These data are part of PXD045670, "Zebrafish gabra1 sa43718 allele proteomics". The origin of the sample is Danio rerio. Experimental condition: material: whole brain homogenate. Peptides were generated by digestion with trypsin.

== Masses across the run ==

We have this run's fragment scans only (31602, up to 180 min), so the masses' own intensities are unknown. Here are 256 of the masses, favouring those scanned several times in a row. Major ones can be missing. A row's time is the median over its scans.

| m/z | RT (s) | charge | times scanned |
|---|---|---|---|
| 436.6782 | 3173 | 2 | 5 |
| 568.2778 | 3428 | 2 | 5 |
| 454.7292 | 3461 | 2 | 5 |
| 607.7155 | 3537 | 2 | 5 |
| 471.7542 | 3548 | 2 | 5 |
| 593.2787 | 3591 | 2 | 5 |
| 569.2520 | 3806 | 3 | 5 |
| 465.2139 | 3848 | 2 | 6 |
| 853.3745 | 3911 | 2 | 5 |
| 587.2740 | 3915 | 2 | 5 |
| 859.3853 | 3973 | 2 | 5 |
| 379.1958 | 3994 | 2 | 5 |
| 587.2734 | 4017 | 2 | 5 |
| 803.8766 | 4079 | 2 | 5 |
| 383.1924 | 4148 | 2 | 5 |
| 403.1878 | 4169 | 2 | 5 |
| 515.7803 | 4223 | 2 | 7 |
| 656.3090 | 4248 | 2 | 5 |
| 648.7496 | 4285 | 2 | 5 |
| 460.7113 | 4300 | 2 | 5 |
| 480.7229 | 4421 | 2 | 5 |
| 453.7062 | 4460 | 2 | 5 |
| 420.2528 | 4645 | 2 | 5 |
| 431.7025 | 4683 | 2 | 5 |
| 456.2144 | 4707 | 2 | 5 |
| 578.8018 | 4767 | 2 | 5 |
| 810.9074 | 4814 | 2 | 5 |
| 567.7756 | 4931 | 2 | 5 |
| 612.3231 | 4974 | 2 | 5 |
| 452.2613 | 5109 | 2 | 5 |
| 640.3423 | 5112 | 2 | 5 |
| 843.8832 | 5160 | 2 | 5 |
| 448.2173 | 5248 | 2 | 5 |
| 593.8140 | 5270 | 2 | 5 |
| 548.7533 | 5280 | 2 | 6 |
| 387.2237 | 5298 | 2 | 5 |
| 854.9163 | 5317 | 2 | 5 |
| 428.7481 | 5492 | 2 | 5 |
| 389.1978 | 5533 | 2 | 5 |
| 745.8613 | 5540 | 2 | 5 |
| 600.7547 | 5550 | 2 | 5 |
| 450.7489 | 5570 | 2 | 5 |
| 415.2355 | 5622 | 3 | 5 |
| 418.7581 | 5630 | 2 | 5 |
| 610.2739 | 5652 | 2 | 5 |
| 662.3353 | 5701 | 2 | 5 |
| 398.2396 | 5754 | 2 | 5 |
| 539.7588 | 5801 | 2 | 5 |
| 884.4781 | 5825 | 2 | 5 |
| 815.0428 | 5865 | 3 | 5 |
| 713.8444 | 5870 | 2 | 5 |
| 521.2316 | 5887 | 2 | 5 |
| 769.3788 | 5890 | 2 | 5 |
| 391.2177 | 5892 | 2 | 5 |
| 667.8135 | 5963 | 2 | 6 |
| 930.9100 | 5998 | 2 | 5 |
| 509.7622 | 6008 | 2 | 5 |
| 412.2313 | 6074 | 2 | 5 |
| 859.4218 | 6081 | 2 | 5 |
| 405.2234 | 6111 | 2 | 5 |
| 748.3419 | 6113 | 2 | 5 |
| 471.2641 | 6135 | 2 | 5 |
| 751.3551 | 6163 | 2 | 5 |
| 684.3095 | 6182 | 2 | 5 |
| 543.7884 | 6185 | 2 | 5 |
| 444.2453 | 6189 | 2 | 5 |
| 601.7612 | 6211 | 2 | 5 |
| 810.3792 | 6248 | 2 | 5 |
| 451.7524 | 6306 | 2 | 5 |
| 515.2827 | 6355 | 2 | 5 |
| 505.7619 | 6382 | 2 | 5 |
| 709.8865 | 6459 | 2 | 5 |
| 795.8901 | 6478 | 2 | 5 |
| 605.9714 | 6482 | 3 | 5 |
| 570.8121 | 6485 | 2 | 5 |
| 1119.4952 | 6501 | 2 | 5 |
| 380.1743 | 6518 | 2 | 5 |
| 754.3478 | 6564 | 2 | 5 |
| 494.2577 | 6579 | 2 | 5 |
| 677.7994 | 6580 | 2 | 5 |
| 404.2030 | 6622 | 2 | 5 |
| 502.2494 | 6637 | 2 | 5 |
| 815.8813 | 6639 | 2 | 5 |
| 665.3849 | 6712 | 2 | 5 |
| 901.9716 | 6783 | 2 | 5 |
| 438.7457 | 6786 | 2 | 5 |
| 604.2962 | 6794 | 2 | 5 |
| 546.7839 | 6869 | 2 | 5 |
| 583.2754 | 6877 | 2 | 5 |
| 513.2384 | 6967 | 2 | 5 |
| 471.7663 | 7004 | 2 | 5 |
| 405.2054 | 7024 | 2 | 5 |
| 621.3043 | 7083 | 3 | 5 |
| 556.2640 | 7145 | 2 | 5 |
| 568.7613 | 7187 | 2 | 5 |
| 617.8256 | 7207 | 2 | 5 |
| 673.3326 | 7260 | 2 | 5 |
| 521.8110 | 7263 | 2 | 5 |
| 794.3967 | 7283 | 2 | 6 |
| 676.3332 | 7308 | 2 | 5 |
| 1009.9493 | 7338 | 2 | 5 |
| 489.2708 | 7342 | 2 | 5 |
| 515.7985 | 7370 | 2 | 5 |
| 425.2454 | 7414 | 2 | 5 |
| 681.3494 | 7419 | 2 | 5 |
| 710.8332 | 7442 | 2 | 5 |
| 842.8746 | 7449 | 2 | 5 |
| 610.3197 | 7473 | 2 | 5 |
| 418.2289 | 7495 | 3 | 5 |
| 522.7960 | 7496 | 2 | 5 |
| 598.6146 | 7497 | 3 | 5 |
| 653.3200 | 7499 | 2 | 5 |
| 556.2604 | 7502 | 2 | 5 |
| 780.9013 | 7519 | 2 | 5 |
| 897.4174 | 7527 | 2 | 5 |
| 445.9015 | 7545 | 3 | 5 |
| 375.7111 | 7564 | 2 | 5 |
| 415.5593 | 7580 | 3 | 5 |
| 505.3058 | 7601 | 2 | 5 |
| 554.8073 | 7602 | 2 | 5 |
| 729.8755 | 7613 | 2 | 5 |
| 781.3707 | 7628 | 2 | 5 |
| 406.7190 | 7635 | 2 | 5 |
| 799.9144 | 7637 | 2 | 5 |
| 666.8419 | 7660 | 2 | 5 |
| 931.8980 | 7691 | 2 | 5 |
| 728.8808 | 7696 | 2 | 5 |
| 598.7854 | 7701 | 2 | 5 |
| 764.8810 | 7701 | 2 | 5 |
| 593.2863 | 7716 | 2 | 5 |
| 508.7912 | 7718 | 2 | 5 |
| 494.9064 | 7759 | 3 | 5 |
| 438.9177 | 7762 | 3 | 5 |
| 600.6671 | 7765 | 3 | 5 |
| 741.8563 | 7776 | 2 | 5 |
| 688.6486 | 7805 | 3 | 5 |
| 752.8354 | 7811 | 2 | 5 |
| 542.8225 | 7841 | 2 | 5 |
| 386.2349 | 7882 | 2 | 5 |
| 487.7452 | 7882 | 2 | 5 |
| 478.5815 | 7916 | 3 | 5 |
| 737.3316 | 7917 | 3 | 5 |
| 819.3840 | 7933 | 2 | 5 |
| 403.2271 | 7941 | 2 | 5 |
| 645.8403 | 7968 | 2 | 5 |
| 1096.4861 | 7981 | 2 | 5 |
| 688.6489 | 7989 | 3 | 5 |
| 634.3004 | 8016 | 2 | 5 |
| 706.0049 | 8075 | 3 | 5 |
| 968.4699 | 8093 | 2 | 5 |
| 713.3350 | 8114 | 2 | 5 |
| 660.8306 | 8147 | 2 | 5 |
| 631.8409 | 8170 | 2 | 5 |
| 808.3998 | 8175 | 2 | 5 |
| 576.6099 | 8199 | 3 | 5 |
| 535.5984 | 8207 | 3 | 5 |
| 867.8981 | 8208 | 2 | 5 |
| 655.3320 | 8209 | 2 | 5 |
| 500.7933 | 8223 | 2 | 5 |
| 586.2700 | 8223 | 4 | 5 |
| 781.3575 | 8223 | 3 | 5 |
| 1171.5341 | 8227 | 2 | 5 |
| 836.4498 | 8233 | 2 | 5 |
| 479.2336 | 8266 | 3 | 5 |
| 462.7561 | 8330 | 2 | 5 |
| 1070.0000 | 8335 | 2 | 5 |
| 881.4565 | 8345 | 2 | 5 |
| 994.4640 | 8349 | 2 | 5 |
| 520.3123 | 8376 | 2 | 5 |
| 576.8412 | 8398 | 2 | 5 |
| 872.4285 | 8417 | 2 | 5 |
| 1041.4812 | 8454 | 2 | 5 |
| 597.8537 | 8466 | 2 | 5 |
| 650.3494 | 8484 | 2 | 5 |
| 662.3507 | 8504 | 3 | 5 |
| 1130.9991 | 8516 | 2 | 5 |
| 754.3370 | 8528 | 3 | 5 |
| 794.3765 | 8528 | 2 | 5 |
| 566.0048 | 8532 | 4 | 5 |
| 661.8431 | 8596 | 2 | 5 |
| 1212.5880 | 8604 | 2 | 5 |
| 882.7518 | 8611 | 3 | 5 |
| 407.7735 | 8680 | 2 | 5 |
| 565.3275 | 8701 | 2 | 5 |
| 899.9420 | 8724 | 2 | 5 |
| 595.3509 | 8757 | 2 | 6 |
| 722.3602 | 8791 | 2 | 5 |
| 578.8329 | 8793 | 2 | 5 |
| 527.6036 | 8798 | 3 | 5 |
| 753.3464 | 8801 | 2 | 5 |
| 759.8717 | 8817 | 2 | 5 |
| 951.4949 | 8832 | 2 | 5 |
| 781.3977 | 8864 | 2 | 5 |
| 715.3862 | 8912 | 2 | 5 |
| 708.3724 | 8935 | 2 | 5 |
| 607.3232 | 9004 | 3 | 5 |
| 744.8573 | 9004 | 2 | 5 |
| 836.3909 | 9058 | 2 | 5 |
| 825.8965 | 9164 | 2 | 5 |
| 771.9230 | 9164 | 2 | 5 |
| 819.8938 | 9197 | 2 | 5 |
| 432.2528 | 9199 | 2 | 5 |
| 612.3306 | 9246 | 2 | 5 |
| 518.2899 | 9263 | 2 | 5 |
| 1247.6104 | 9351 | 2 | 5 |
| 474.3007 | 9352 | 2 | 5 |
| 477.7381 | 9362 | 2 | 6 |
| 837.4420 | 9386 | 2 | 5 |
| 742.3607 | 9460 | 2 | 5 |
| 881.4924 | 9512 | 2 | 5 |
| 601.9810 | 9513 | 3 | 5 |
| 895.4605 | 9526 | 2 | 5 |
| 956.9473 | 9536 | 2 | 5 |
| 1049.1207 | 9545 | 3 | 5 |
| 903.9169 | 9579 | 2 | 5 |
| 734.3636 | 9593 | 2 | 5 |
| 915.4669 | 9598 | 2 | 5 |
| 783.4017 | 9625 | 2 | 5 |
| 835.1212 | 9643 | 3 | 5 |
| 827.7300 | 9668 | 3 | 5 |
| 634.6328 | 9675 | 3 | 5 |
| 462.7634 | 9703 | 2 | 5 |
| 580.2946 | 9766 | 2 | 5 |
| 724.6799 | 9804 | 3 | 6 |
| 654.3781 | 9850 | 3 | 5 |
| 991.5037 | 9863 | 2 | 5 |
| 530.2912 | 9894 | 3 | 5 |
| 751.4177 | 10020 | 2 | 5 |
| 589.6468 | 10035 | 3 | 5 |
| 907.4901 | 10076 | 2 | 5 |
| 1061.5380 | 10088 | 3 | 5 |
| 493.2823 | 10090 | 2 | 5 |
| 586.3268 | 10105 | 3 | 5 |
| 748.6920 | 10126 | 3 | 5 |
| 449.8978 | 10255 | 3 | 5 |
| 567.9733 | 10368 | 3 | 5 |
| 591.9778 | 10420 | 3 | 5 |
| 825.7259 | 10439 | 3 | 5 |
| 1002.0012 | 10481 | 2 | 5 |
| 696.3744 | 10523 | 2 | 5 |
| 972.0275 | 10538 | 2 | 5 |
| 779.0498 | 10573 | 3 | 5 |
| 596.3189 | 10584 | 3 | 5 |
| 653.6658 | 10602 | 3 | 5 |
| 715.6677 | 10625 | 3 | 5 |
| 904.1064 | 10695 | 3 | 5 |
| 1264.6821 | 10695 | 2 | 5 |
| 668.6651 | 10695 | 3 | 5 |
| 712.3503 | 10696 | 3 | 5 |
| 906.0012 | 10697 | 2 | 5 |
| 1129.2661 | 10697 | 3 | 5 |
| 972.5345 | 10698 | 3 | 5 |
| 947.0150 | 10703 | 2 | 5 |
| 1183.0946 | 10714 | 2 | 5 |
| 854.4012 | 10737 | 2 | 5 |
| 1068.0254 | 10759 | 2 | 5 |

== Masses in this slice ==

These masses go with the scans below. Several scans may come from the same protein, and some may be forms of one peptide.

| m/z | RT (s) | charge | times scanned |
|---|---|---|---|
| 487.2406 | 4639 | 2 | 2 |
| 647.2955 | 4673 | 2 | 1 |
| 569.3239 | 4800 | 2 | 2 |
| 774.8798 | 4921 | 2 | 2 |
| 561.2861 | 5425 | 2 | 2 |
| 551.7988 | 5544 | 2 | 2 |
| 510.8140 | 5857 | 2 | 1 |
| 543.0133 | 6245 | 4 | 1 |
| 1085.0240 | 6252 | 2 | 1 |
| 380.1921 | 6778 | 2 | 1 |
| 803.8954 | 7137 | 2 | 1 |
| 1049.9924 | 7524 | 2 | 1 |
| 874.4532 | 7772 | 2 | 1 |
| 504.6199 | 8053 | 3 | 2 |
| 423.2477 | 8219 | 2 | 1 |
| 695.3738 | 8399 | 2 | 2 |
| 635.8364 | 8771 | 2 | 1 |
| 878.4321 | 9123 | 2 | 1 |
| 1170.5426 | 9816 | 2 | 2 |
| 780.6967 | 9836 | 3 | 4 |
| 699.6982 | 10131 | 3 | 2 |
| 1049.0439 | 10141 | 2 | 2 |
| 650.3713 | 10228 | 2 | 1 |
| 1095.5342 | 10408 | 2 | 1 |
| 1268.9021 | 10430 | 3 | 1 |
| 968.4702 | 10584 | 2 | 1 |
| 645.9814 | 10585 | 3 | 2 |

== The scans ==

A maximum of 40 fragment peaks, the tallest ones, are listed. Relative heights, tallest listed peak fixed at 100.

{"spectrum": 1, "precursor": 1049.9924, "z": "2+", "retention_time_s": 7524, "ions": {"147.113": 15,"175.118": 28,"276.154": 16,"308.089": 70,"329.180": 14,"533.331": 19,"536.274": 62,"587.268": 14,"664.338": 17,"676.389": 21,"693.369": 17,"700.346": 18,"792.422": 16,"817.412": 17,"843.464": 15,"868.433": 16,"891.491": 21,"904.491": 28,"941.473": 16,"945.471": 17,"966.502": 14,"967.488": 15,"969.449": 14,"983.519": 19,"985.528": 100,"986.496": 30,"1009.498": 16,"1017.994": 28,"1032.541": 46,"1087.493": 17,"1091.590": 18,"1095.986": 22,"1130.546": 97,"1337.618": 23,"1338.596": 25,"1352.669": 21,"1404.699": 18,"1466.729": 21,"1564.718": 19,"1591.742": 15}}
Top hit: LGEM(ox)WNSSSAEVKQPYEK 99%
From: High mobility group box 1b (hmgb1b, X1WFI9)
Peak labels: y4+ 536.27, p-CH4SO++ 1017.99, y13+ 1466.73, y7+ 891.49, y12+ 1352.67, y9+ 1091.59, y5+ 664.34, y6+ 792.42, y2+ 276.15, y1+ 147.11

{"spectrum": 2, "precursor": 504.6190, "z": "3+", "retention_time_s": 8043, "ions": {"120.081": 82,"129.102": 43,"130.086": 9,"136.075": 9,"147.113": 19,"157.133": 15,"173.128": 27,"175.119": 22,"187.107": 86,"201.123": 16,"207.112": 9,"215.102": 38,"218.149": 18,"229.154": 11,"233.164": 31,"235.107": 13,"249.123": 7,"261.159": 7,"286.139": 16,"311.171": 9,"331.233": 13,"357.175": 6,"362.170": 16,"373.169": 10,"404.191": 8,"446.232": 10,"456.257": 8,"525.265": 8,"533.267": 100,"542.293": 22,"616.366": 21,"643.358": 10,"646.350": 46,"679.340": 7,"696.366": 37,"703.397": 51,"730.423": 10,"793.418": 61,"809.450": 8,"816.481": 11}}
Top hit: IKGENPGLSIGDIAK 99%
From: High mobility group box 1b (hmgb1b, X1WFI9)
Peak labels: y7+ 703.40, y1-H2O+ 129.10, b7+ 696.37, b5+ 542.29, y6+ 616.37, y1+ 147.11, y2+ 218.15, int. IGD 286.14, y2-NH3+ 201.12, y3+ 331.23, y8+ 816.48, int. SIGD 373.17, b6-H2O++ 311.17, y1-NH3+ 130.09, b5-NH3+ 525.27, b8+ 809.45, b7-NH3+ 679.34, int. GDIA 357.18

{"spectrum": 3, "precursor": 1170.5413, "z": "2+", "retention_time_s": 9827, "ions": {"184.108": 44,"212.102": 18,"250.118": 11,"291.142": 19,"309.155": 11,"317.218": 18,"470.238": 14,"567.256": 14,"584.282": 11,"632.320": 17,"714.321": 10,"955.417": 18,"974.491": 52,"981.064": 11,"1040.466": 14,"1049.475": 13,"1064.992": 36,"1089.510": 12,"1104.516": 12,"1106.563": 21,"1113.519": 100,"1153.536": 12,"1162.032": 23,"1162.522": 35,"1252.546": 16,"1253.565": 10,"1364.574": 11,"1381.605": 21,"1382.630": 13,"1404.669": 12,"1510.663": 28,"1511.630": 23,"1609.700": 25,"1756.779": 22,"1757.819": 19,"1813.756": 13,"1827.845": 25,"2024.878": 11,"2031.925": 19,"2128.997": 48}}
Top hit: NPPGFAFVEYEDARDAEDAVK 99%
From: Serine and arginine rich splicing factor 7a isoform X1 (srsf7a, Q6P0K2)
Peak labels: y20++ 1113.52, y9+ 974.49, a2+ 184.11, y19++ 1064.99, y13+ 1510.66, y16+ 1827.85, p-NH3++ 1162.03, y18+ 2031.93, b3-H2O+ 291.14, b2+ 212.10, y3+ 317.22, y6+ 632.32, b6-NH3+ 567.26, int. PPGFA 470.24, b10-H2O+ 1104.52, y10+ 1089.51, b3+ 309.16, b6+ 584.28, b7-NH3+ 714.32

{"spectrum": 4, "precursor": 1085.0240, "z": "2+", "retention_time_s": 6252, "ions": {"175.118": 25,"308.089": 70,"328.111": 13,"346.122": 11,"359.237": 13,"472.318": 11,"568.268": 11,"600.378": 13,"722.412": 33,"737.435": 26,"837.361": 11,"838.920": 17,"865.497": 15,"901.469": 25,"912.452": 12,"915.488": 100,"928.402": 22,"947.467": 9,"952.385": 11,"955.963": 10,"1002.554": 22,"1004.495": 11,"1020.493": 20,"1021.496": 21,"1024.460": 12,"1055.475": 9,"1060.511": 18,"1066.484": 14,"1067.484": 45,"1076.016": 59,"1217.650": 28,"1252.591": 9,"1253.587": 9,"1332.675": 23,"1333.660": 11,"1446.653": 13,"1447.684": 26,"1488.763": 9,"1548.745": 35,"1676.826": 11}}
Top hit: EESFKTDDTNHQHQLALR 99%
From: Nucleoplasmin (npm2b, B2CQD3)
Peak labels: p-H2O++ 1076.02, y13+ 1548.75, y10+ 1217.65, y6+ 737.44, y12+ 1447.68, y1+ 175.12, y11+ 1332.68, y8+ 1002.55, y17++ 1020.49, y14++ 838.92, y7+ 865.50, b3-H2O+ 328.11, y5+ 600.38, y3+ 359.24, y15++ 912.45, y14+ 1676.83, b8+ 952.39, b7+ 837.36, y4+ 472.32, b3+ 346.12, y16++ 955.96, y16-NH3++ 947.47

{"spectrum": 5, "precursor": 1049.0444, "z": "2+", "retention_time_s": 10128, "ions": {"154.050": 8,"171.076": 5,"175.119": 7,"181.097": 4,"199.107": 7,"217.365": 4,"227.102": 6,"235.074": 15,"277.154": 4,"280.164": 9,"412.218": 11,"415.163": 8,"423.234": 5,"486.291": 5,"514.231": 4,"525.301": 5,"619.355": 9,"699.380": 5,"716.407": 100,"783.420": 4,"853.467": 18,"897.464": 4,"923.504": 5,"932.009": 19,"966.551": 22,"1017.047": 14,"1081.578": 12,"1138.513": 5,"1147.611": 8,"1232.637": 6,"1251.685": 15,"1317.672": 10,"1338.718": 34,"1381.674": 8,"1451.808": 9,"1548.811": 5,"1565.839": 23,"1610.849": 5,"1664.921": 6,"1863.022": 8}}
Top hit: SM(ox)PTVNLSGLDLHPPVTFR 99%
From: Nucleoplasmin (npm2b, B2CQD3)
Peak labels: y6+ 716.41, y12+ 1338.72, y14+ 1565.84, y8+ 966.55, y17++ 932.01, y7+ 853.47, b2+ 235.07, y11+ 1251.69, p-CH4SO++ 1017.05, y9+ 1081.58, int. PTVN 412.22, b13-CH4SO+ 1317.67, y13+ 1451.81, y5+ 619.36, y17+ 1863.02, b13+ 1381.67, b4-H2O+ 415.16, y1+ 175.12, int. PT 199.11, y15+ 1664.92, y17-NH3++ 923.50, y14-NH3+ 1548.81, y6-NH3+ 699.38, int. PTVNL 525.30, y3+ 423.23, b16-CH4SO+ 1610.85, b2-CH4SO+ 171.08, b5-H2O+ 514.23, int. PT-H2O 181.10, y14++ 783.42

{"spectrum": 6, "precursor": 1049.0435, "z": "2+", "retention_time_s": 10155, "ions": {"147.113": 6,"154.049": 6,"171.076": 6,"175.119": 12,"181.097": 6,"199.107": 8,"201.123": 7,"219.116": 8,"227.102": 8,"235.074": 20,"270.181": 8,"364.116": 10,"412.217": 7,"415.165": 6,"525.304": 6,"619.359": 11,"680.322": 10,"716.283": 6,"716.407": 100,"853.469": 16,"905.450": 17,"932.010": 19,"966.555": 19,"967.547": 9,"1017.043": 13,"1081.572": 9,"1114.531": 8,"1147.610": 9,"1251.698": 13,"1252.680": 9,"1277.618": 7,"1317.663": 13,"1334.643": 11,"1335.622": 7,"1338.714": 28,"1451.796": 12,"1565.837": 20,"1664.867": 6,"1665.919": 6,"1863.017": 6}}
The same precursor as scan 5 and at about the same time. Recurring here: that scan's y8+, y9+, y11+, y12+, y13+, y14+, y17+ and y17++.
Top hit: SM(ox)PTVNLSGLDLHPPVTFR 99%
From: Nucleoplasmin (npm2b, B2CQD3)
Peak labels: y6+ 716.41, y12+ 1338.71, y14+ 1565.84, b2+ 235.07, y8+ 966.56, y17++ 932.01, y7+ 853.47, p-CH4SO++ 1017.04, y11+ 1251.70, y1+ 175.12, y13+ 1451.80, y5+ 619.36, y9+ 1081.57, int. PT 199.11, b11-NH3+ 1114.53, int. PTVN 412.22, int. TV 201.12, int. PT-H2O 181.10, b2-CH4SO+ 171.08, b4-H2O+ 415.17, int. PTVNL 525.30, y17+ 1863.02

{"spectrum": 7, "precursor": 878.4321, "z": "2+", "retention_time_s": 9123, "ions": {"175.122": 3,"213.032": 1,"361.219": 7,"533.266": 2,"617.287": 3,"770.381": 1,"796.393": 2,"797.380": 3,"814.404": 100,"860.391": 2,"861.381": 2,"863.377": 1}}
Top hit: IQQATFDDEGTYLVR 60%
From: Wu:fc21g02 isoform X1 (wu:fc41f10, A0A8M2B733), if the peptide is right
Peak labels: y1+ 175.12

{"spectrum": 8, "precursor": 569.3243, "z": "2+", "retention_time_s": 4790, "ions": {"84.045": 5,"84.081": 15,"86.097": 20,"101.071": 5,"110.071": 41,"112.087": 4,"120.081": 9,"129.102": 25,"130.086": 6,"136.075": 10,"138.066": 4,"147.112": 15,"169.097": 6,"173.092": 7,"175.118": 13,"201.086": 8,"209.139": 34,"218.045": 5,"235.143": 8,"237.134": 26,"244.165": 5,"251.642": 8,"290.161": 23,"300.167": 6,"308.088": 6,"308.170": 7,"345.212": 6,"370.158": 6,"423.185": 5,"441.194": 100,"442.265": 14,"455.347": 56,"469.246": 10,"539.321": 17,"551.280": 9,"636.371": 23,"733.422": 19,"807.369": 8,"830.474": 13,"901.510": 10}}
Top hit: HVAPPPPPPTK 99%
From: ATPase MORC2 (morc2, Q68EG7)
Peak labels: Imm-H 110.07, a2+ 209.14, b2+ 237.13, y1-H2O+ 129.10, y6+ 636.37, b3-H2O+ 290.16, y7+ 733.42, y5+ 539.32, Imm-K-NH3 84.08, y1+ 147.11, y4+ 442.27, y8+ 830.47, y9+ 901.51, b5++ 251.64, b3+ 308.17, b6++ 300.17, y1-NH3+ 130.09, y3+ 345.21, int. AP 169.10

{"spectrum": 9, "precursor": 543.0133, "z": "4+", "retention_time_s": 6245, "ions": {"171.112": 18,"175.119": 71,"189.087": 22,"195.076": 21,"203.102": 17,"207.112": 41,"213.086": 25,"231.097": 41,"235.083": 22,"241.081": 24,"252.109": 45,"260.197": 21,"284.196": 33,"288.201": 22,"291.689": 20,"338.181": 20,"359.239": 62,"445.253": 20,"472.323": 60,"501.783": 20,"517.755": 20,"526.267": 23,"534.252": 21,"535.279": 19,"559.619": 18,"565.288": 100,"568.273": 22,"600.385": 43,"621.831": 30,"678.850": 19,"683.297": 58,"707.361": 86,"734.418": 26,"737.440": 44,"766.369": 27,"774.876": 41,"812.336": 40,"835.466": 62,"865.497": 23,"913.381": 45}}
The same neutral mass as scan 4, at another charge and at about the same time. Recurring here: scan 4's y1+, y3+, y4+, y5+, y6+ and y7+.
Top hit: EESFKTDDTNHQHQLALR 99%
From: Nucleoplasmin (npm2b, B2CQD3)
Peak labels: y1+ 175.12, y3+ 359.24, y4+ 472.32, y6+ 737.44, y5+ 600.39, a2+ 231.10, y13++ 774.88, y13-NH3++ 766.37, b2-H2O+ 241.08, y7+ 865.50, y2+ 288.20, y8++ 501.78, y14+++ 559.62

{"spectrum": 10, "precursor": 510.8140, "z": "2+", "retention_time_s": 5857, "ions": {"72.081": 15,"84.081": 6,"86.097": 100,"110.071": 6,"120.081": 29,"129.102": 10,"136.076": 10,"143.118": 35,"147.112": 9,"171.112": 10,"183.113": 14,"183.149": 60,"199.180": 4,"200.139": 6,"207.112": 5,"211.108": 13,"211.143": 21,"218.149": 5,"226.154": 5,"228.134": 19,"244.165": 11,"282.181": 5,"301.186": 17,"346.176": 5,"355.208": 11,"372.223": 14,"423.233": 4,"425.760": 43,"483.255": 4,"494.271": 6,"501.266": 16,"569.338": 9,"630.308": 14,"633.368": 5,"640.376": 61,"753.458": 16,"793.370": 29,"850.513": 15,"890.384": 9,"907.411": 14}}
Top hit: AVPIATLHAK 99%
From: Nucleoplasmin (npm2b, B2CQD3)
Peak labels: Imm-L/I 86.10, y6+ 640.38, int. PI-CO 183.15, y8++ 425.76, a2+ 143.12, int. PI 211.14, y7+ 753.46, Imm-V 72.08, y8+ 850.51, y3+ 355.21, y1-H2O+ 129.10, b2+ 171.11, y1+ 147.11, y5+ 569.34, Imm-K-NH3 84.08, Imm-H 110.07, y2-H2O+ 200.14, int. PIA 282.18, y2+ 218.15, int. PIATLH 633.37, int. ATLH 423.23
Likely also present: LNYEEAGPK, 2+, precursor 510.75. Ions: b2+ 228.13, y2+ 244.17, y3+ 301.19, y4+ 372.22, y5+ 501.27, y6+ 630.31, y7+ 793.37, y8+ 907.41

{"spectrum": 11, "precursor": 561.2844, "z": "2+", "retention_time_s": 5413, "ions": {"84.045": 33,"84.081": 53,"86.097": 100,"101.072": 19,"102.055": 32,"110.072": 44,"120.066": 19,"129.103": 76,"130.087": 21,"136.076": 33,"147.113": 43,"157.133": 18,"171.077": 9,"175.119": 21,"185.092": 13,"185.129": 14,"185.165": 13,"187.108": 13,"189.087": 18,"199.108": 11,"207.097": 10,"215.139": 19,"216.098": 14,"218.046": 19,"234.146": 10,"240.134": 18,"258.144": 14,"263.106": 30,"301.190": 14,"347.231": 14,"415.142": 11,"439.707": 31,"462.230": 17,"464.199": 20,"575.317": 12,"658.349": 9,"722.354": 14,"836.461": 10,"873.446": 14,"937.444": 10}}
Top hit: IASQM(ox)ITEGR 99%
From: COP9 signalosome complex subunit 4 (cops4, Q6P0H6)
Peak labels: Imm-L/I 86.10, Imm-E-H2O 84.05, Imm-E 102.06, y1+ 175.12, Imm-Q 101.07, a2+ 157.13, y4+ 462.23, y8-CH4SO+ 873.45, y6+ 722.35, b2+ 185.13, y5+ 575.32, y8+ 937.44

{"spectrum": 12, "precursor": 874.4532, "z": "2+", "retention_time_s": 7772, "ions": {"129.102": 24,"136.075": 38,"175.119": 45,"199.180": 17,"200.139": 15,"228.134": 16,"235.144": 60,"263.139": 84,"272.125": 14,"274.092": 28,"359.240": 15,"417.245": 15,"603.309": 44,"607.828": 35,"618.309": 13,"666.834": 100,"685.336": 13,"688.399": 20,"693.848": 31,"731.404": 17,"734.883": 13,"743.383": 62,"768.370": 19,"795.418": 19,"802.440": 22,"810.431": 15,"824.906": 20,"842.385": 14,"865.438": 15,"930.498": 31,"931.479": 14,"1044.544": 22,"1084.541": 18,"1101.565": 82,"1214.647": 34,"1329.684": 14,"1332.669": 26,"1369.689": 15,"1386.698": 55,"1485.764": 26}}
Top hit: VYVGDLGNGAAKGELER 99%
From: Serine and arginine rich splicing factor 7a isoform X1 (srsf7a, Q6P0K2)
Peak labels: b2+ 263.14, y11+ 1101.57, y15++ 743.38, a2+ 235.14, y14+ 1386.70, y1+ 175.12, y5+ 603.31, Imm-Y 136.08, y12++ 607.83, y12+ 1214.65, y9+ 930.50, y14++ 693.85, y15+ 1485.76, y10+ 1044.54, y7+ 802.44, y11-NH3+ 1084.54, y6+ 731.40, p-H2O++ 865.44, int. AK 200.14, y3+ 417.25, int. VGD 272.13, y13+ 1329.68, y14-NH3++ 685.34

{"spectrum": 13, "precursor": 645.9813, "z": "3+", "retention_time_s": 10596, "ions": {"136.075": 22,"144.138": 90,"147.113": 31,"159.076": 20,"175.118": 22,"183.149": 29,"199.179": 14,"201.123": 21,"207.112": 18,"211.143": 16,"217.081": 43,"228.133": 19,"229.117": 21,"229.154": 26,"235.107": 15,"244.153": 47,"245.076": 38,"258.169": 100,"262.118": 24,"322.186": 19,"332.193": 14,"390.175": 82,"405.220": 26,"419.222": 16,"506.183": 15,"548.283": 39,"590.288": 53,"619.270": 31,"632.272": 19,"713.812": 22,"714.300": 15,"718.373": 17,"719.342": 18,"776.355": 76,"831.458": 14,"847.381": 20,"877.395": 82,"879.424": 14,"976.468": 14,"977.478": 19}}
Top hit: DEFNIVELVTGEGNSNAK 99%
From: Nucleoplasmin (npm2b, B2CQD3)
Peak labels: y9+ 877.40, y8+ 776.36, y6+ 590.29, a2+ 217.08, b2+ 245.08, b5+ 619.27, y1+ 147.11, y2-NH3+ 201.12, b7+ 847.38, y4+ 419.22, b4+ 506.18, y3+ 332.19, y10+ 976.47

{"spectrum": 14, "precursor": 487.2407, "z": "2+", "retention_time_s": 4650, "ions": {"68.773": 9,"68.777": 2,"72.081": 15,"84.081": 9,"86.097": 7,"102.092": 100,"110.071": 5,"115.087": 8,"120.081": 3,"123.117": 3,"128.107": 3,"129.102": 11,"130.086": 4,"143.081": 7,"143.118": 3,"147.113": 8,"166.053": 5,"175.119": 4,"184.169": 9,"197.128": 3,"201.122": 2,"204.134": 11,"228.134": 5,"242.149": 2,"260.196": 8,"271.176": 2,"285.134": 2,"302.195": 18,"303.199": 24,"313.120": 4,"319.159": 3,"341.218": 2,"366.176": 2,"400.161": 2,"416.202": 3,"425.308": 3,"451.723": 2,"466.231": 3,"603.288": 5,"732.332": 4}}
Top hit: AAVEHFDGK 99%
From: EWS RNA-binding protein 1b isoform X2 (ewsr1b, A0AC58JHF4)
Peak labels: Imm-V 72.08, y2+ 204.13, y1-H2O+ 129.10, Imm-K-NH3 84.08, a2+ 115.09, y1+ 147.11, b2+ 143.08, Imm-H 110.07, y5+ 603.29, y6+ 732.33, y1-NH3+ 130.09, y7++ 416.20, y4+ 466.23, Imm-F 120.08, y3+ 319.16, b3+ 242.15, int. HFD 400.16, int. VEH 366.18, y8++ 451.72

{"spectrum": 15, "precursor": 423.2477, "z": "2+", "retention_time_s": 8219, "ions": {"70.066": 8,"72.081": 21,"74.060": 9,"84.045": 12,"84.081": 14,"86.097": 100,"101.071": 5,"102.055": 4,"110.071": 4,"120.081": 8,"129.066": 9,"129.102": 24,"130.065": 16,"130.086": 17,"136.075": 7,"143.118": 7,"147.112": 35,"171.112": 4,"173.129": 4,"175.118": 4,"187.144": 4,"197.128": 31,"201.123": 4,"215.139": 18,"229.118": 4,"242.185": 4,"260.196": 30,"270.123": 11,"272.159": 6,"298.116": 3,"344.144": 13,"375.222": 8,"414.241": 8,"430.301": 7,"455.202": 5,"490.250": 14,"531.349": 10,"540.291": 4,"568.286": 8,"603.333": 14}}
Top hit: QWTGLLK 99%
From: Phospholipid scramblase (plscr3b, Q6NY24)
Peak labels: Imm-L/I 86.10, y1+ 147.11, y2+ 260.20, y1-H2O+ 129.10, y1-NH3+ 130.09, Imm-K-NH3 84.08, Imm-Q-NH3 84.05, y5+ 531.35, Imm-T 74.06, p-H2O++ 414.24, b5-H2O+ 568.29, y4+ 430.30, int. GL-CO 143.12, int. TGL 272.16, a1+ 101.07, b4-H2O+ 455.20, y2-H2O+ 242.19, int. GL 171.11, b2-NH3+ 298.12

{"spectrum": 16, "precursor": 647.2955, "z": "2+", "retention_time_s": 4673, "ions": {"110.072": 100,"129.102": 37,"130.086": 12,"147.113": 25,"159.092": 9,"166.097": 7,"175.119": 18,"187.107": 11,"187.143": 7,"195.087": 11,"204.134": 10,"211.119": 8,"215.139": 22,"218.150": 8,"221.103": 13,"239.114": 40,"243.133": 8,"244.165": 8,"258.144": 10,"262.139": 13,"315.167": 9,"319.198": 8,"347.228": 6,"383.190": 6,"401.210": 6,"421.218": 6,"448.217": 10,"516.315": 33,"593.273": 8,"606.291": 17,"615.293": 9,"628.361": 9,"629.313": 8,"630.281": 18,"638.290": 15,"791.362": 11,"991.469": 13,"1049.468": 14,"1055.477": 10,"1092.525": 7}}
Top hit: HTTVFDNM(ox)QGK 90%
From: Otolith matrix protein 1 (otomp, Q0VIL3)
Peak labels: Imm-H 110.07, b2+ 239.11, y1-H2O+ 129.10, y1+ 147.11, p-H2O++ 638.29, b2-H2O+ 221.10, y1-NH3+ 130.09, y2-NH3+ 187.11, y2+ 204.13, y9+ 1055.48, y3-NH3+ 315.17, y5+ 593.27, a2+ 211.12, y10-CH4SO+ 1092.53, b4-H2O+ 421.22

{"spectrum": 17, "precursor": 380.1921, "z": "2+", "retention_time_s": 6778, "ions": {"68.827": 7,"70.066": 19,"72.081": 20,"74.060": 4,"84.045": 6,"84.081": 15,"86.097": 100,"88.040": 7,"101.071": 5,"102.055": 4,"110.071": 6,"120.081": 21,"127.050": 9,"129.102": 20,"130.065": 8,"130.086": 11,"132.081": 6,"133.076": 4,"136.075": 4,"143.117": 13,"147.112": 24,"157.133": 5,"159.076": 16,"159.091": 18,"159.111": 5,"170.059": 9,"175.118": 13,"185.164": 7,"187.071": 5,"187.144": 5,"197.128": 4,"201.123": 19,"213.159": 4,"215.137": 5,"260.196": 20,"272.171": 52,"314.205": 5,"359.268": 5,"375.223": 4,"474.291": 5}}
Top hit: TGQSNPR 35%
From: Lymphotoxin-alpha isoform X1 (lta, A0AC58HAZ8), if the peptide is right
Peak labels: y2+ 272.17, Imm-P 70.07, b2+ 159.08, y1+ 175.12, Imm-Q-NH3 84.05, Imm-Q 101.07, a1+ 74.06

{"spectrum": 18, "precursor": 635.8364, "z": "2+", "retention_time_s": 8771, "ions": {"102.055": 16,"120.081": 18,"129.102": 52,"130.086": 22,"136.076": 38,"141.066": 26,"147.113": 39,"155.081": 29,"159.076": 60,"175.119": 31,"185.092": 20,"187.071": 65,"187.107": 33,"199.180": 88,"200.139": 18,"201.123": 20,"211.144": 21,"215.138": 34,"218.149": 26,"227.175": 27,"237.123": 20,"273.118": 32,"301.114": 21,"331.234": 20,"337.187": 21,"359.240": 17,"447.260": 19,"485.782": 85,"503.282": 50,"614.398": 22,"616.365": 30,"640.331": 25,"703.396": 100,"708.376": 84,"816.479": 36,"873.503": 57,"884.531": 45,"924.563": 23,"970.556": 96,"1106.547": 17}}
Relative to scan 2, this peptide measures about 241.18 Da lighter. The peaks in common include scan 2's y1+, y2+, y3+, y6+, y7+ and y8+. Moved by the same mass: that scan's b5+ to 301.11 (b3+ here).
Top hit: GENPGLSIGDIAK 99%
From: High mobility group box 1b (hmgb1b, X1WFI9)
Peak labels: y7+ 703.40, y10+ 970.56, y10++ 485.78, b2+ 187.07, a2+ 159.08, y9+ 873.50, y1-H2O+ 129.10, y5+ 503.28, y1+ 147.11, y8+ 816.48, a3+ 273.12, y6+ 616.37, int. PG 155.08, y2+ 218.15, y1-NH3+ 130.09, b3+ 301.11, y2-NH3+ 201.12, y3+ 331.23, y2-H2O+ 200.14, b12-H2O+ 1106.55, Imm-E 102.06

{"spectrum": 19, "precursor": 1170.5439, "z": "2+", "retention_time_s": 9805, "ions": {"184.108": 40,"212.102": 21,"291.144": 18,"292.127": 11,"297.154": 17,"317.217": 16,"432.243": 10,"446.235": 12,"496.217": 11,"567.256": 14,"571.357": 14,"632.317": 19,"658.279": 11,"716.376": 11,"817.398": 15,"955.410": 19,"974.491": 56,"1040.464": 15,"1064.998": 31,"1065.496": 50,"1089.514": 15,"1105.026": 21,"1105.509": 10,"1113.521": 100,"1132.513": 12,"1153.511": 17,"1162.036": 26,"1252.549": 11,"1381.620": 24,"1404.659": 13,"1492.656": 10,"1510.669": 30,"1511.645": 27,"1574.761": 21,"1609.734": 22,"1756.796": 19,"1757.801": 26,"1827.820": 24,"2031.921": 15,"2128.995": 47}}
The same precursor as scan 3 and at about the same time. Shared peaks include that scan's y6+, y9+, y10+, y13+, y16+, y18+, y19++ and y20++.
Top hit: NPPGFAFVEYEDARDAEDAVK 99%
From: Serine and arginine rich splicing factor 7a isoform X1 (srsf7a, Q6P0K2)
Peak labels: y20++ 1113.52, y9+ 974.49, y19++ isotope 1065.50, y19+ 2129.00, a2+ 184.11, y19++ 1065.00, y13+ 1510.67, y15+ isotope 1757.80, p-NH3++ 1162.04, y16+ 1827.82, y12+ 1381.62, y14+ 1609.73, b2+ 212.10, y15+ 1756.80, y6+ 632.32, b3-H2O+ 291.14, y3+ 317.22, y10+ 1089.51, y18+ 2031.92, b6-NH3+ 567.26, b5-NH3+ 496.22, b3-NH3+ 292.13, y13-H2O+ 1492.66, y4+ 432.24, b10-NH3+ 1105.51

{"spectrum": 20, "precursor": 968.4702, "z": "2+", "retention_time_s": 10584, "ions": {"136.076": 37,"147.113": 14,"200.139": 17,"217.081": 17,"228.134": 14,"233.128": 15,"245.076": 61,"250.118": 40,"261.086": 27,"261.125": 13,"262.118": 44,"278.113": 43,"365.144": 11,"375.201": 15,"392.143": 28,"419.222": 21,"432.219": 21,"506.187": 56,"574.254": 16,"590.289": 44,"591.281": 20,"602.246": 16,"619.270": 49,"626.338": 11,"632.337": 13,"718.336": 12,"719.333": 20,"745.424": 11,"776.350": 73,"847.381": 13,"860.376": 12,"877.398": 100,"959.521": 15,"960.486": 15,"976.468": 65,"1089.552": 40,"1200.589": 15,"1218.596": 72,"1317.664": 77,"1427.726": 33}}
The same neutral mass as scan 13, in a different charge state and at about the same time. The peaks in common include that scan's b5+, b7+, y1+, y4+, y6+, y8+, y9+ and y10+.
Top hit: DEFNIVELVTGEGNSNAK 99%
From: Nucleoplasmin (npm2b, B2CQD3)
Peak labels: y9+ 877.40, y13+ 1317.66, y8+ 776.35, y12+ 1218.60, y10+ 976.47, b2+ 245.08, b4+ 506.19, b5+ 619.27, y6+ 590.29, int. FN 262.12, y11+ 1089.55, b3+ 392.14, y4+ 419.22, y7+ 719.33, a2+ 217.08, y2-H2O+ 200.14, b5-NH3+ 602.25, int. FNI 375.20, y1+ 147.11, int. NI 228.13, b7+ 847.38, y9-NH3+ 860.38, b6+ 718.34

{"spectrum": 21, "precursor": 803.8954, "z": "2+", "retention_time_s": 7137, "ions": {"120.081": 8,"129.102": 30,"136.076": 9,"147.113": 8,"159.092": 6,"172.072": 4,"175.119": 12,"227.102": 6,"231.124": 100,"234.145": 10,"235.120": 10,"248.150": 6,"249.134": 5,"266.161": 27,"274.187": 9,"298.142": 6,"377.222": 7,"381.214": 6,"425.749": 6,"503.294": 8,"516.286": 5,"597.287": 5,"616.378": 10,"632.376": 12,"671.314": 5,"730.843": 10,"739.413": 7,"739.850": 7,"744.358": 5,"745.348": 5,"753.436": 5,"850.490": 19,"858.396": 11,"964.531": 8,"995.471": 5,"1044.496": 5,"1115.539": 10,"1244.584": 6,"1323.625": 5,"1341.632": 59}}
Top hit: KHPEASVNFSEFSK 99%
From: High mobility group box 1b (hmgb1b, X1WFI9)
Peak labels: y12+ 1341.63, y1-H2O+ 129.10, b2+ 266.16, y7+ 858.40, int. HP 235.12, y2+ 234.15, y10+ 1115.54, b13++ 730.84, Imm-F 120.08, y1+ 147.11, y13++ 739.85, y3+ 381.21, b2-H2O+ 248.15, int. PE 227.10, y11+ 1244.58, int. PEA 298.14, y12-H2O+ 1323.63, y5+ 597.29, b2-NH3+ 249.13, y12++ 671.31, y9+ 1044.50, y6+ 744.36

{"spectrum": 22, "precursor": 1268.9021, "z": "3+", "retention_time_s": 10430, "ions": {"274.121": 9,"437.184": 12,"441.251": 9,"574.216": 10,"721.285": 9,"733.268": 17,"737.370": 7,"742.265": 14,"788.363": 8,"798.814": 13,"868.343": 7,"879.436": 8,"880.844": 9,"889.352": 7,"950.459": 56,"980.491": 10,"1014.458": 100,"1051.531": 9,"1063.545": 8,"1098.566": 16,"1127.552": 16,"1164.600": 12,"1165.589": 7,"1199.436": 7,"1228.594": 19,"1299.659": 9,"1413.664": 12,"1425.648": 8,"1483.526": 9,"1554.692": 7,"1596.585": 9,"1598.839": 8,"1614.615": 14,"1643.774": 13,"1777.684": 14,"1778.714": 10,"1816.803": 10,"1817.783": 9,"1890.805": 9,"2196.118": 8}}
Top hit: DM(ox)GHPGEQDSENSTIYITGLTENATLPEM(ox)AEFFK 90%
From: EWS RNA-binding protein 1b isoform X2 (ewsr1b, A0AC58JHF4)
Peak labels: y8+ 1014.46, y8-CH4SO+ 950.46, y10+ 1228.59, y9+ 1127.55, b15+ 1614.62, b14-H2O++ 742.27, b16+ 1777.68, b15-H2O++ 798.81, y14+ 1643.77, y10-CH4SO+ 1164.60, y12+ 1413.66, int. PEM(ox)AE 574.22, b16-NH3++ 880.84, b17+ 1890.81, y3+ 441.25, b14-H2O+ 1483.53, int. PEM(ox)AEF 721.29, y9-CH4SO+ 1063.55, y6+ 788.36, b8+ 868.34, b16++ 889.35, b11+ 1199.44

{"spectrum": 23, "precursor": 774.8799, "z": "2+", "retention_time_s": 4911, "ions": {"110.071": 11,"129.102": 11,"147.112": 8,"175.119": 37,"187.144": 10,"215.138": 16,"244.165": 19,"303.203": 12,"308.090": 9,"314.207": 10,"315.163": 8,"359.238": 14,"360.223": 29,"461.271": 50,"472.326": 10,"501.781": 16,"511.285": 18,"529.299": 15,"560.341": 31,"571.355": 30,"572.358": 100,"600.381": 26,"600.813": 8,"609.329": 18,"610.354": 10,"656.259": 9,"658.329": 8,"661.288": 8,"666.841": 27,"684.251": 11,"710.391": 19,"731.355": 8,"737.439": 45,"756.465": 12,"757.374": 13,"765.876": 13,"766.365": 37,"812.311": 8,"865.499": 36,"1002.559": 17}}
Relative to scan 9, this peptide measures about 620.28 Da lighter. The peaks in common include that scan's y1+, y3+, y4+, y5+, y6+, y7+ and y8++.
Top hit: TDDTNHQHQLALR 99%
From: Nucleoplasmin (npm2b, B2CQD3)
Peak labels: y6+ 737.44, p-NH3++ 766.37, y1+ 175.12, y7+ 865.50, y11++ 666.84, y5+ 600.38, y10++ 609.33, y8+ 1002.56, y8++ 501.78, y3+ 359.24, p-H2O++ 765.88, b6+ 684.25, Imm-H 110.07, y4+ 472.33, a6+ 656.26, b7+ 812.31, y11-NH3++ 658.33, y10-NH3++ 600.81

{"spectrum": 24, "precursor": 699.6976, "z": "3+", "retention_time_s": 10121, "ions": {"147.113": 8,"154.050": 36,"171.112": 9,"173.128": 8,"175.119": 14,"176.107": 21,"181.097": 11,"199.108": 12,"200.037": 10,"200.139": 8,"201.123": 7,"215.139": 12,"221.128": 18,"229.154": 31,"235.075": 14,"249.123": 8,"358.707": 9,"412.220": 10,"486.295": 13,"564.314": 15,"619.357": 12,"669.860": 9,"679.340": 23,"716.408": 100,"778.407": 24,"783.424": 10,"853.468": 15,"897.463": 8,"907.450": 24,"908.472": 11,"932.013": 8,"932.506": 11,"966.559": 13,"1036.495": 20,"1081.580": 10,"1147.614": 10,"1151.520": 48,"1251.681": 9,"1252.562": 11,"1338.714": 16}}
Same neutral mass as scan 6, in a different charge state. Recurring here: scan 6's y5+, y6+, y7+, y8+, y9+, y11+, y12+ and y17++.
Top hit: SM(ox)PTVNLSGLDLHPPVTFR 99%
From: Nucleoplasmin (npm2b, B2CQD3)
Peak labels: y6+ 716.41, y12+ 1338.71, y7+ 853.47, y1+ 175.12, b2+ 235.08, y8+ 966.56, y5+ 619.36, int. PTVN 412.22, y9+ 1081.58, y14++ 783.42, y6++ 358.71, y12++ 669.86, y11+ 1251.68, y17++ 932.01

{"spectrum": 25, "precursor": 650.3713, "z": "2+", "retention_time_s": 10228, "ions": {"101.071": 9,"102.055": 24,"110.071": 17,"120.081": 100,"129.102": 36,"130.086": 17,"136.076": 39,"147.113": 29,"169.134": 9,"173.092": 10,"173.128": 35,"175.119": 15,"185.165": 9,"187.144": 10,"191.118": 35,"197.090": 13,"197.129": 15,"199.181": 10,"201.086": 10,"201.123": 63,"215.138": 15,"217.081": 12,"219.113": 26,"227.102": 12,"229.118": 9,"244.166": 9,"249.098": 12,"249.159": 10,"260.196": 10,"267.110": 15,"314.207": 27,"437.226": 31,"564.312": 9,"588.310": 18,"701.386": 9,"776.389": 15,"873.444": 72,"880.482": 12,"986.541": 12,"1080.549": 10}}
Top hit: SIILPPDEIFR 99%
From: 4'-phosphopantetheine phosphatase (pank4, A0A8M1P4R1)
Peak labels: Imm-F 120.08, y7+ 873.44, b2+ 201.12, a2+ 173.13, y7++ 437.23, b3+ 314.21, Imm-E 102.06, y6+ 776.39, y1+ 175.12, y8+ 986.54, y4+ 564.31

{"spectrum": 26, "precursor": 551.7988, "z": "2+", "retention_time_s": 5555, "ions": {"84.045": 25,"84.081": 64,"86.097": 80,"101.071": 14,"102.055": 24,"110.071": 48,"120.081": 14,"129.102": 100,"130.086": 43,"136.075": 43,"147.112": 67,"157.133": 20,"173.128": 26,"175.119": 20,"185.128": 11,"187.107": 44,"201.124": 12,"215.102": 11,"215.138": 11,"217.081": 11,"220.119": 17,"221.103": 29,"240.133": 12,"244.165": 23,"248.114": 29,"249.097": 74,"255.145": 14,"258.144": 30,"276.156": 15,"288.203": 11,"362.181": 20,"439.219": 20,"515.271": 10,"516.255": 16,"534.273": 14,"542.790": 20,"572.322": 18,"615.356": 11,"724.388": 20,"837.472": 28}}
Top hit: QHLATIYEK 99%
From: COP9 signalosome complex subunit 4 (cops4, Q6P0H6)
Peak labels: y1-H2O+ 129.10, Imm-L/I 86.10, b2-NH3+ 249.10, y1+ 147.11, Imm-K-NH3 84.08, Imm-H 110.07, y1-NH3+ 130.09, Imm-Y 136.08, y2-H2O+ 258.14, b2-H2O+ 248.11, y7+ 837.47, Imm-E-H2O 84.05, Imm-E 102.06, p-H2O++ 542.79, y6+ 724.39, y3+ 439.22, int. LA-CO 157.13, b3-NH3+ 362.18, y2+ 276.16, a1+ 101.07, int. LA 185.13, int. TI 215.14

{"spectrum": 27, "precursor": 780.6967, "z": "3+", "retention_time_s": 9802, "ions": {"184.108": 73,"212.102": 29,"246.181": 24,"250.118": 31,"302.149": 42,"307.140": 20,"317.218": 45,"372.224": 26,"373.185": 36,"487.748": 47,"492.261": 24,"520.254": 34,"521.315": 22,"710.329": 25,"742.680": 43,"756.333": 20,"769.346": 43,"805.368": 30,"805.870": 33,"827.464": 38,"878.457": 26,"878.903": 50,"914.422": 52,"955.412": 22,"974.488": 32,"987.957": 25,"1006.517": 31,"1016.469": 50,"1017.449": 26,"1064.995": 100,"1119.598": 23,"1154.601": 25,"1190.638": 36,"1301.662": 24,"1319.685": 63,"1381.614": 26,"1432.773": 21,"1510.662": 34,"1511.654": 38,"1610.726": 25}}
The same neutral mass as scan 3, at another charge and at about the same time. The peaks in common include scan 3's b2+, y3+, y9+, y13+ and y19++.
Top hit: NPPGFAFVEYEDARDAEDAVK 99%
From: Serine and arginine rich splicing factor 7a isoform X1 (srsf7a, Q6P0K2)
Peak labels: y19++ 1065.00, a2+ 184.11, y16++ 914.42, y15++ 878.90, y18++ 1016.47, y9++ 487.75, y3+ 317.22, y20+++ 742.68, int. PGF 302.15, y13+ isotope 1511.65, int. PGFA 373.19, int. PGFAF 520.25, y13+ 1510.66, y14++ isotope 805.87, y9+ 974.49, y14++ 805.37, b2+ 212.10, y12+ 1381.61, y17++ 987.96, y19+++ 710.33, y2+ 246.18

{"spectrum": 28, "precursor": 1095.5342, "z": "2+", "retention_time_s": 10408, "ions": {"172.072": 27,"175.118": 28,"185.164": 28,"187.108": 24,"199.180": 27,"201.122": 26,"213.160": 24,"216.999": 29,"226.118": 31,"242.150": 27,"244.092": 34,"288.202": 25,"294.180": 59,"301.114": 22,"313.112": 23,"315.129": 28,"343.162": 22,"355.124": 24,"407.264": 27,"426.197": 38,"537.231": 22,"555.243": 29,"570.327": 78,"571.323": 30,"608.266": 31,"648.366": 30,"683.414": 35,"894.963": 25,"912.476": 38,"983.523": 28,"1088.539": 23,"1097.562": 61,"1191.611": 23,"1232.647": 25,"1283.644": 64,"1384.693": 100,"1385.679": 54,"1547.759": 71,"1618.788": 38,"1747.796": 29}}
Top hit: SALGNEAYTWNANDIYLFK 99%
From: Angiotensin-converting enzyme (ace2, E7F9E5)
Peak labels: y11+ 1384.69, y4+ 570.33, y12+ 1547.76, y10+ 1283.64, y9+ 1097.56, y2+ 294.18, b5-NH3+ 426.20, y7+ 912.48, y13+ 1618.79, y5+ 683.41, int. NE 244.09, b6-NH3+ 555.24, y8+ 983.52, int. NEA 315.13, int. GN 172.07, y3+ 407.26, int. ALG 242.15, int. GNE 301.11, int. NDI 343.16

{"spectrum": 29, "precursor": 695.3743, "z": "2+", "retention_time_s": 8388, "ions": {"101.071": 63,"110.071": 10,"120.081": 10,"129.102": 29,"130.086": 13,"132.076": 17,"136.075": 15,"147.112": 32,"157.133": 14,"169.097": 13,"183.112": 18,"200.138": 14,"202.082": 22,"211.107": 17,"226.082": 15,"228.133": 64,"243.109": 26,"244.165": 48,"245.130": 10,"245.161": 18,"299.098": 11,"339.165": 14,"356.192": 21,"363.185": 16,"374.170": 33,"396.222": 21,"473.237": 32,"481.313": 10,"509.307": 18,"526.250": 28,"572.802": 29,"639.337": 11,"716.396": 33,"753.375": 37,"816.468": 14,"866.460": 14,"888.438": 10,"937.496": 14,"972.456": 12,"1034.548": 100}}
Top hit: LNQPAINIYTDK 99%
From: EWS RNA-binding protein 1b isoform X2 (ewsr1b, A0AC58JHF4)
Peak labels: y9+ 1034.55, b2+ 228.13, Imm-Q 101.07, y6+ 753.38, y1+ 147.11, y10-H2O++ 572.80, y1-H2O+ 129.10, y4+ 526.25, int. NQ 243.11, b3+ 356.19, int. PAIN 396.22, int. PAINI 509.31, b2-NH3+ 211.11, y3+ 363.19, Imm-Y 136.08, y8+ 937.50, b3-NH3+ 339.17, y7+ 866.46, a2+ 200.14, int. PA 169.10, y1-NH3+ 130.09, y5+ 639.34

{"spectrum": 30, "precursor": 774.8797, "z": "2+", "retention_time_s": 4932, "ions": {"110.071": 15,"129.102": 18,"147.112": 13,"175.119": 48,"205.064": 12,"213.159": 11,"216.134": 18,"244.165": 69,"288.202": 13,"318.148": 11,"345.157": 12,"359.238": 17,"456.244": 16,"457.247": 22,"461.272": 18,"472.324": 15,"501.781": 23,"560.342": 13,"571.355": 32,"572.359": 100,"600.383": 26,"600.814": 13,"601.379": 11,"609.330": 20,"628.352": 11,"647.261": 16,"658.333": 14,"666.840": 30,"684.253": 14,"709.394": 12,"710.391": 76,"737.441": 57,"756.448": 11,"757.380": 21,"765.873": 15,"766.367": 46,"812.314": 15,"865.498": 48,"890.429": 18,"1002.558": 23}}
Same precursor as scan 23 and at about the same time. Recurring here: that scan's y4+, y5+, y6+, y7+, y8+, y8++, y10++ and y11++.
Top hit: TDDTNHQHQLALR 99%
From: Nucleoplasmin (npm2b, B2CQD3)
Peak labels: y6+ 737.44, y1+ 175.12, y7+ 865.50, p-NH3++ 766.37, y11++ 666.84, y5+ 600.38, y8++ 501.78, y8+ 1002.56, y10++ 609.33, y3+ 359.24, p-H2O++ 765.87, Imm-H 110.07, y4+ 472.32, b7+ 812.31, y11-NH3++ 658.33, b6+ 684.25, y2+ 288.20, y10-NH3++ 600.81

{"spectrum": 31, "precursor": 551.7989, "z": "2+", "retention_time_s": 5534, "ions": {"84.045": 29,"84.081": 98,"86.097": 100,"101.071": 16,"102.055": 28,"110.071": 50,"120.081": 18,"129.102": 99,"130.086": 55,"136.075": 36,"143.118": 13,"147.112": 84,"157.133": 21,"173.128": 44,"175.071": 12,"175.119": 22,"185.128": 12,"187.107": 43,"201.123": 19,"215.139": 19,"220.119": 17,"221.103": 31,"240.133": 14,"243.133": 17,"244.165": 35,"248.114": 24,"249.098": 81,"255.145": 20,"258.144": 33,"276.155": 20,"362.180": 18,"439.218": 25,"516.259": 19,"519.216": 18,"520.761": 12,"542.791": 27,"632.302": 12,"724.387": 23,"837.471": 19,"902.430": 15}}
Same precursor as scan 26 and at about the same time. The peaks in common include that scan's y1+, y2+, y3+, y6+ and y7+.
Top hit: QHLATIYEK 99%
From: COP9 signalosome complex subunit 4 (cops4, Q6P0H6)
Peak labels: Imm-L/I 86.10, y1-H2O+ 129.10, Imm-K-NH3 84.08, y1+ 147.11, b2-NH3+ 249.10, y1-NH3+ 130.09, Imm-H 110.07, Imm-Y 136.08, y2-H2O+ 258.14, Imm-E-H2O 84.05, Imm-E 102.06, p-H2O++ 542.79, y3+ 439.22, b2-H2O+ 248.11, y6+ 724.39, int. LA-CO 157.13, y2+ 276.16, int. TI 215.14, y7+ 837.47, b3-NH3+ 362.18, a1+ 101.07, int. LA 185.13

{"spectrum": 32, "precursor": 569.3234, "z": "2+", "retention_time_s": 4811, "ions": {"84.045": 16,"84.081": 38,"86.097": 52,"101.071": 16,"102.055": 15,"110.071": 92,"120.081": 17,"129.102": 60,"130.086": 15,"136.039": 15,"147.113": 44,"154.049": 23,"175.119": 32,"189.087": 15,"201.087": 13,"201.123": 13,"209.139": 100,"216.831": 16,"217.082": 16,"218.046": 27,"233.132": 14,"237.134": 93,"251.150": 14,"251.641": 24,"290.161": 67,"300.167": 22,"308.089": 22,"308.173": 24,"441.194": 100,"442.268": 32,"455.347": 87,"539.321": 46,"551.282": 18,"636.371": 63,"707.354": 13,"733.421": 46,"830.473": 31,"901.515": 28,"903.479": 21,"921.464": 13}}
Same precursor as scan 8 and at about the same time. Recurring here: that scan's b6++, y1+, y4+, y5+, y6+, y7+, y8+ and y9+.
Top hit: HVAPPPPPPTK 99%
From: ATPase MORC2 (morc2, Q68EG7)
Peak labels: a2+ 209.14, b2+ 237.13, Imm-H 110.07, b3-H2O+ 290.16, y6+ 636.37, y1-H2O+ 129.10, y7+ 733.42, y5+ 539.32, y1+ 147.11, Imm-K-NH3 84.08, y4+ 442.27, y8+ 830.47, y9+ 901.52, b5++ 251.64, b3+ 308.17, b6++ 300.17, y1-NH3+ 130.09

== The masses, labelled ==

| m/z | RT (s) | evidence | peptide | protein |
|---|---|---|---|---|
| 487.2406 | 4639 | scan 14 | AAVEHFDGK | ewsr1b |
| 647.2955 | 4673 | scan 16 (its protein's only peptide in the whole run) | HTTVFDNM(ox)QGK | otomp (rests on one peptide) |
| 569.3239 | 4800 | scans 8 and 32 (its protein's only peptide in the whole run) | HVAPPPPPPTK | morc2 (rests on one peptide) |
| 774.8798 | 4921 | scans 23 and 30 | TDDTNHQHQLALR | npm2b |
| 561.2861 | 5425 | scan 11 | IASQM(ox)ITEGR | cops4 |
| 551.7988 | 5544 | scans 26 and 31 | QHLATIYEK | cops4 |
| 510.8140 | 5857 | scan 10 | AVPIATLHAK | npm2b |
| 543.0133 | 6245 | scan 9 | EESFKTDDTNHQHQLALR | npm2b |
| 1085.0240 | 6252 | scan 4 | EESFKTDDTNHQHQLALR | npm2b |
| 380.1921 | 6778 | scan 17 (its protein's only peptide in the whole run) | TGQSNPR (only a guess) | lta, if the peptide is right (rests on one peptide) |
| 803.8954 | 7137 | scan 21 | KHPEASVNFSEFSK | hmgb1b |
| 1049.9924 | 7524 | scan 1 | LGEM(ox)WNSSSAEVKQPYEK | hmgb1b |
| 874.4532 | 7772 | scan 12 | VYVGDLGNGAAKGELER | srsf7a |
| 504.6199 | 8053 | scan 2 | IKGENPGLSIGDIAK | hmgb1b |
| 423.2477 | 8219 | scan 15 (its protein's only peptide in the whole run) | QWTGLLK | plscr3b (rests on one peptide) |
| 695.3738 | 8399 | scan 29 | LNQPAINIYTDK | ewsr1b |
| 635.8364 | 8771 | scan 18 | GENPGLSIGDIAK | hmgb1b |
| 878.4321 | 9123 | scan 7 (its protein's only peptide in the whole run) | IQQATFDDEGTYLVR (uncertain) | wu:fc41f10, if the peptide is right (rests on one peptide) |
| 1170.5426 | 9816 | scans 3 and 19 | NPPGFAFVEYEDARDAEDAVK | srsf7a |
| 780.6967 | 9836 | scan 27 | NPPGFAFVEYEDARDAEDAVK | srsf7a |
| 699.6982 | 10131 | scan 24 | SM(ox)PTVNLSGLDLHPPVTFR | npm2b |
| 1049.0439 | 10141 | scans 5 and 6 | SM(ox)PTVNLSGLDLHPPVTFR | npm2b |
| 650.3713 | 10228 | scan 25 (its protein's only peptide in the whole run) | SIILPPDEIFR | pank4 (rests on one peptide) |
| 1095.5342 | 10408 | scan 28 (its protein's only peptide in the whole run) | SALGNEAYTWNANDIYLFK | ace2 (rests on one peptide) |
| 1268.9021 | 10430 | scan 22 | DM(ox)GHPGEQDSENSTIYITGLTENATLPEM(ox)AEFFK | ewsr1b |
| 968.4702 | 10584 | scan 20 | DEFNIVELVTGEGNSNAK | npm2b |
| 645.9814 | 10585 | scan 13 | DEFNIVELVTGEGNSNAK | npm2b |

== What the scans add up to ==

- Scans 1, 2, 18 and 21: 4 peptides of High mobility group box 1b (hmgb1b, X1WFI9). These scans cover residues 29-42, 112-126 and 128-145 of its 197 residues.
- Scans 3, 12, 19 and 27: 2 peptides of Serine and arginine rich splicing factor 7a isoform X1 (srsf7a, Q6P0K2). These scans cover residues 16-32 and 48-68 of its 258 residues.
- Scans 4, 5, 6, 9, 10, 13, 20, 23, 24 and 30: 5 peptides of Nucleoplasmin (npm2b, B2CQD3). These scans cover residues 22-39 and 49-95 of its 182 residues.
- Scans 11, 26 and 31: 2 peptides of COP9 signalosome complex subunit 4 (cops4, Q6P0H6). These scans cover residues 108-116 and 338-347 of its 406 residues.
- Scans 14, 22 and 29: 3 peptides of EWS RNA-binding protein 1b isoform X2 (ewsr1b, A0AC58JHF4). These scans cover residues 314-347, 358-369 and 390-398 of its 593 residues.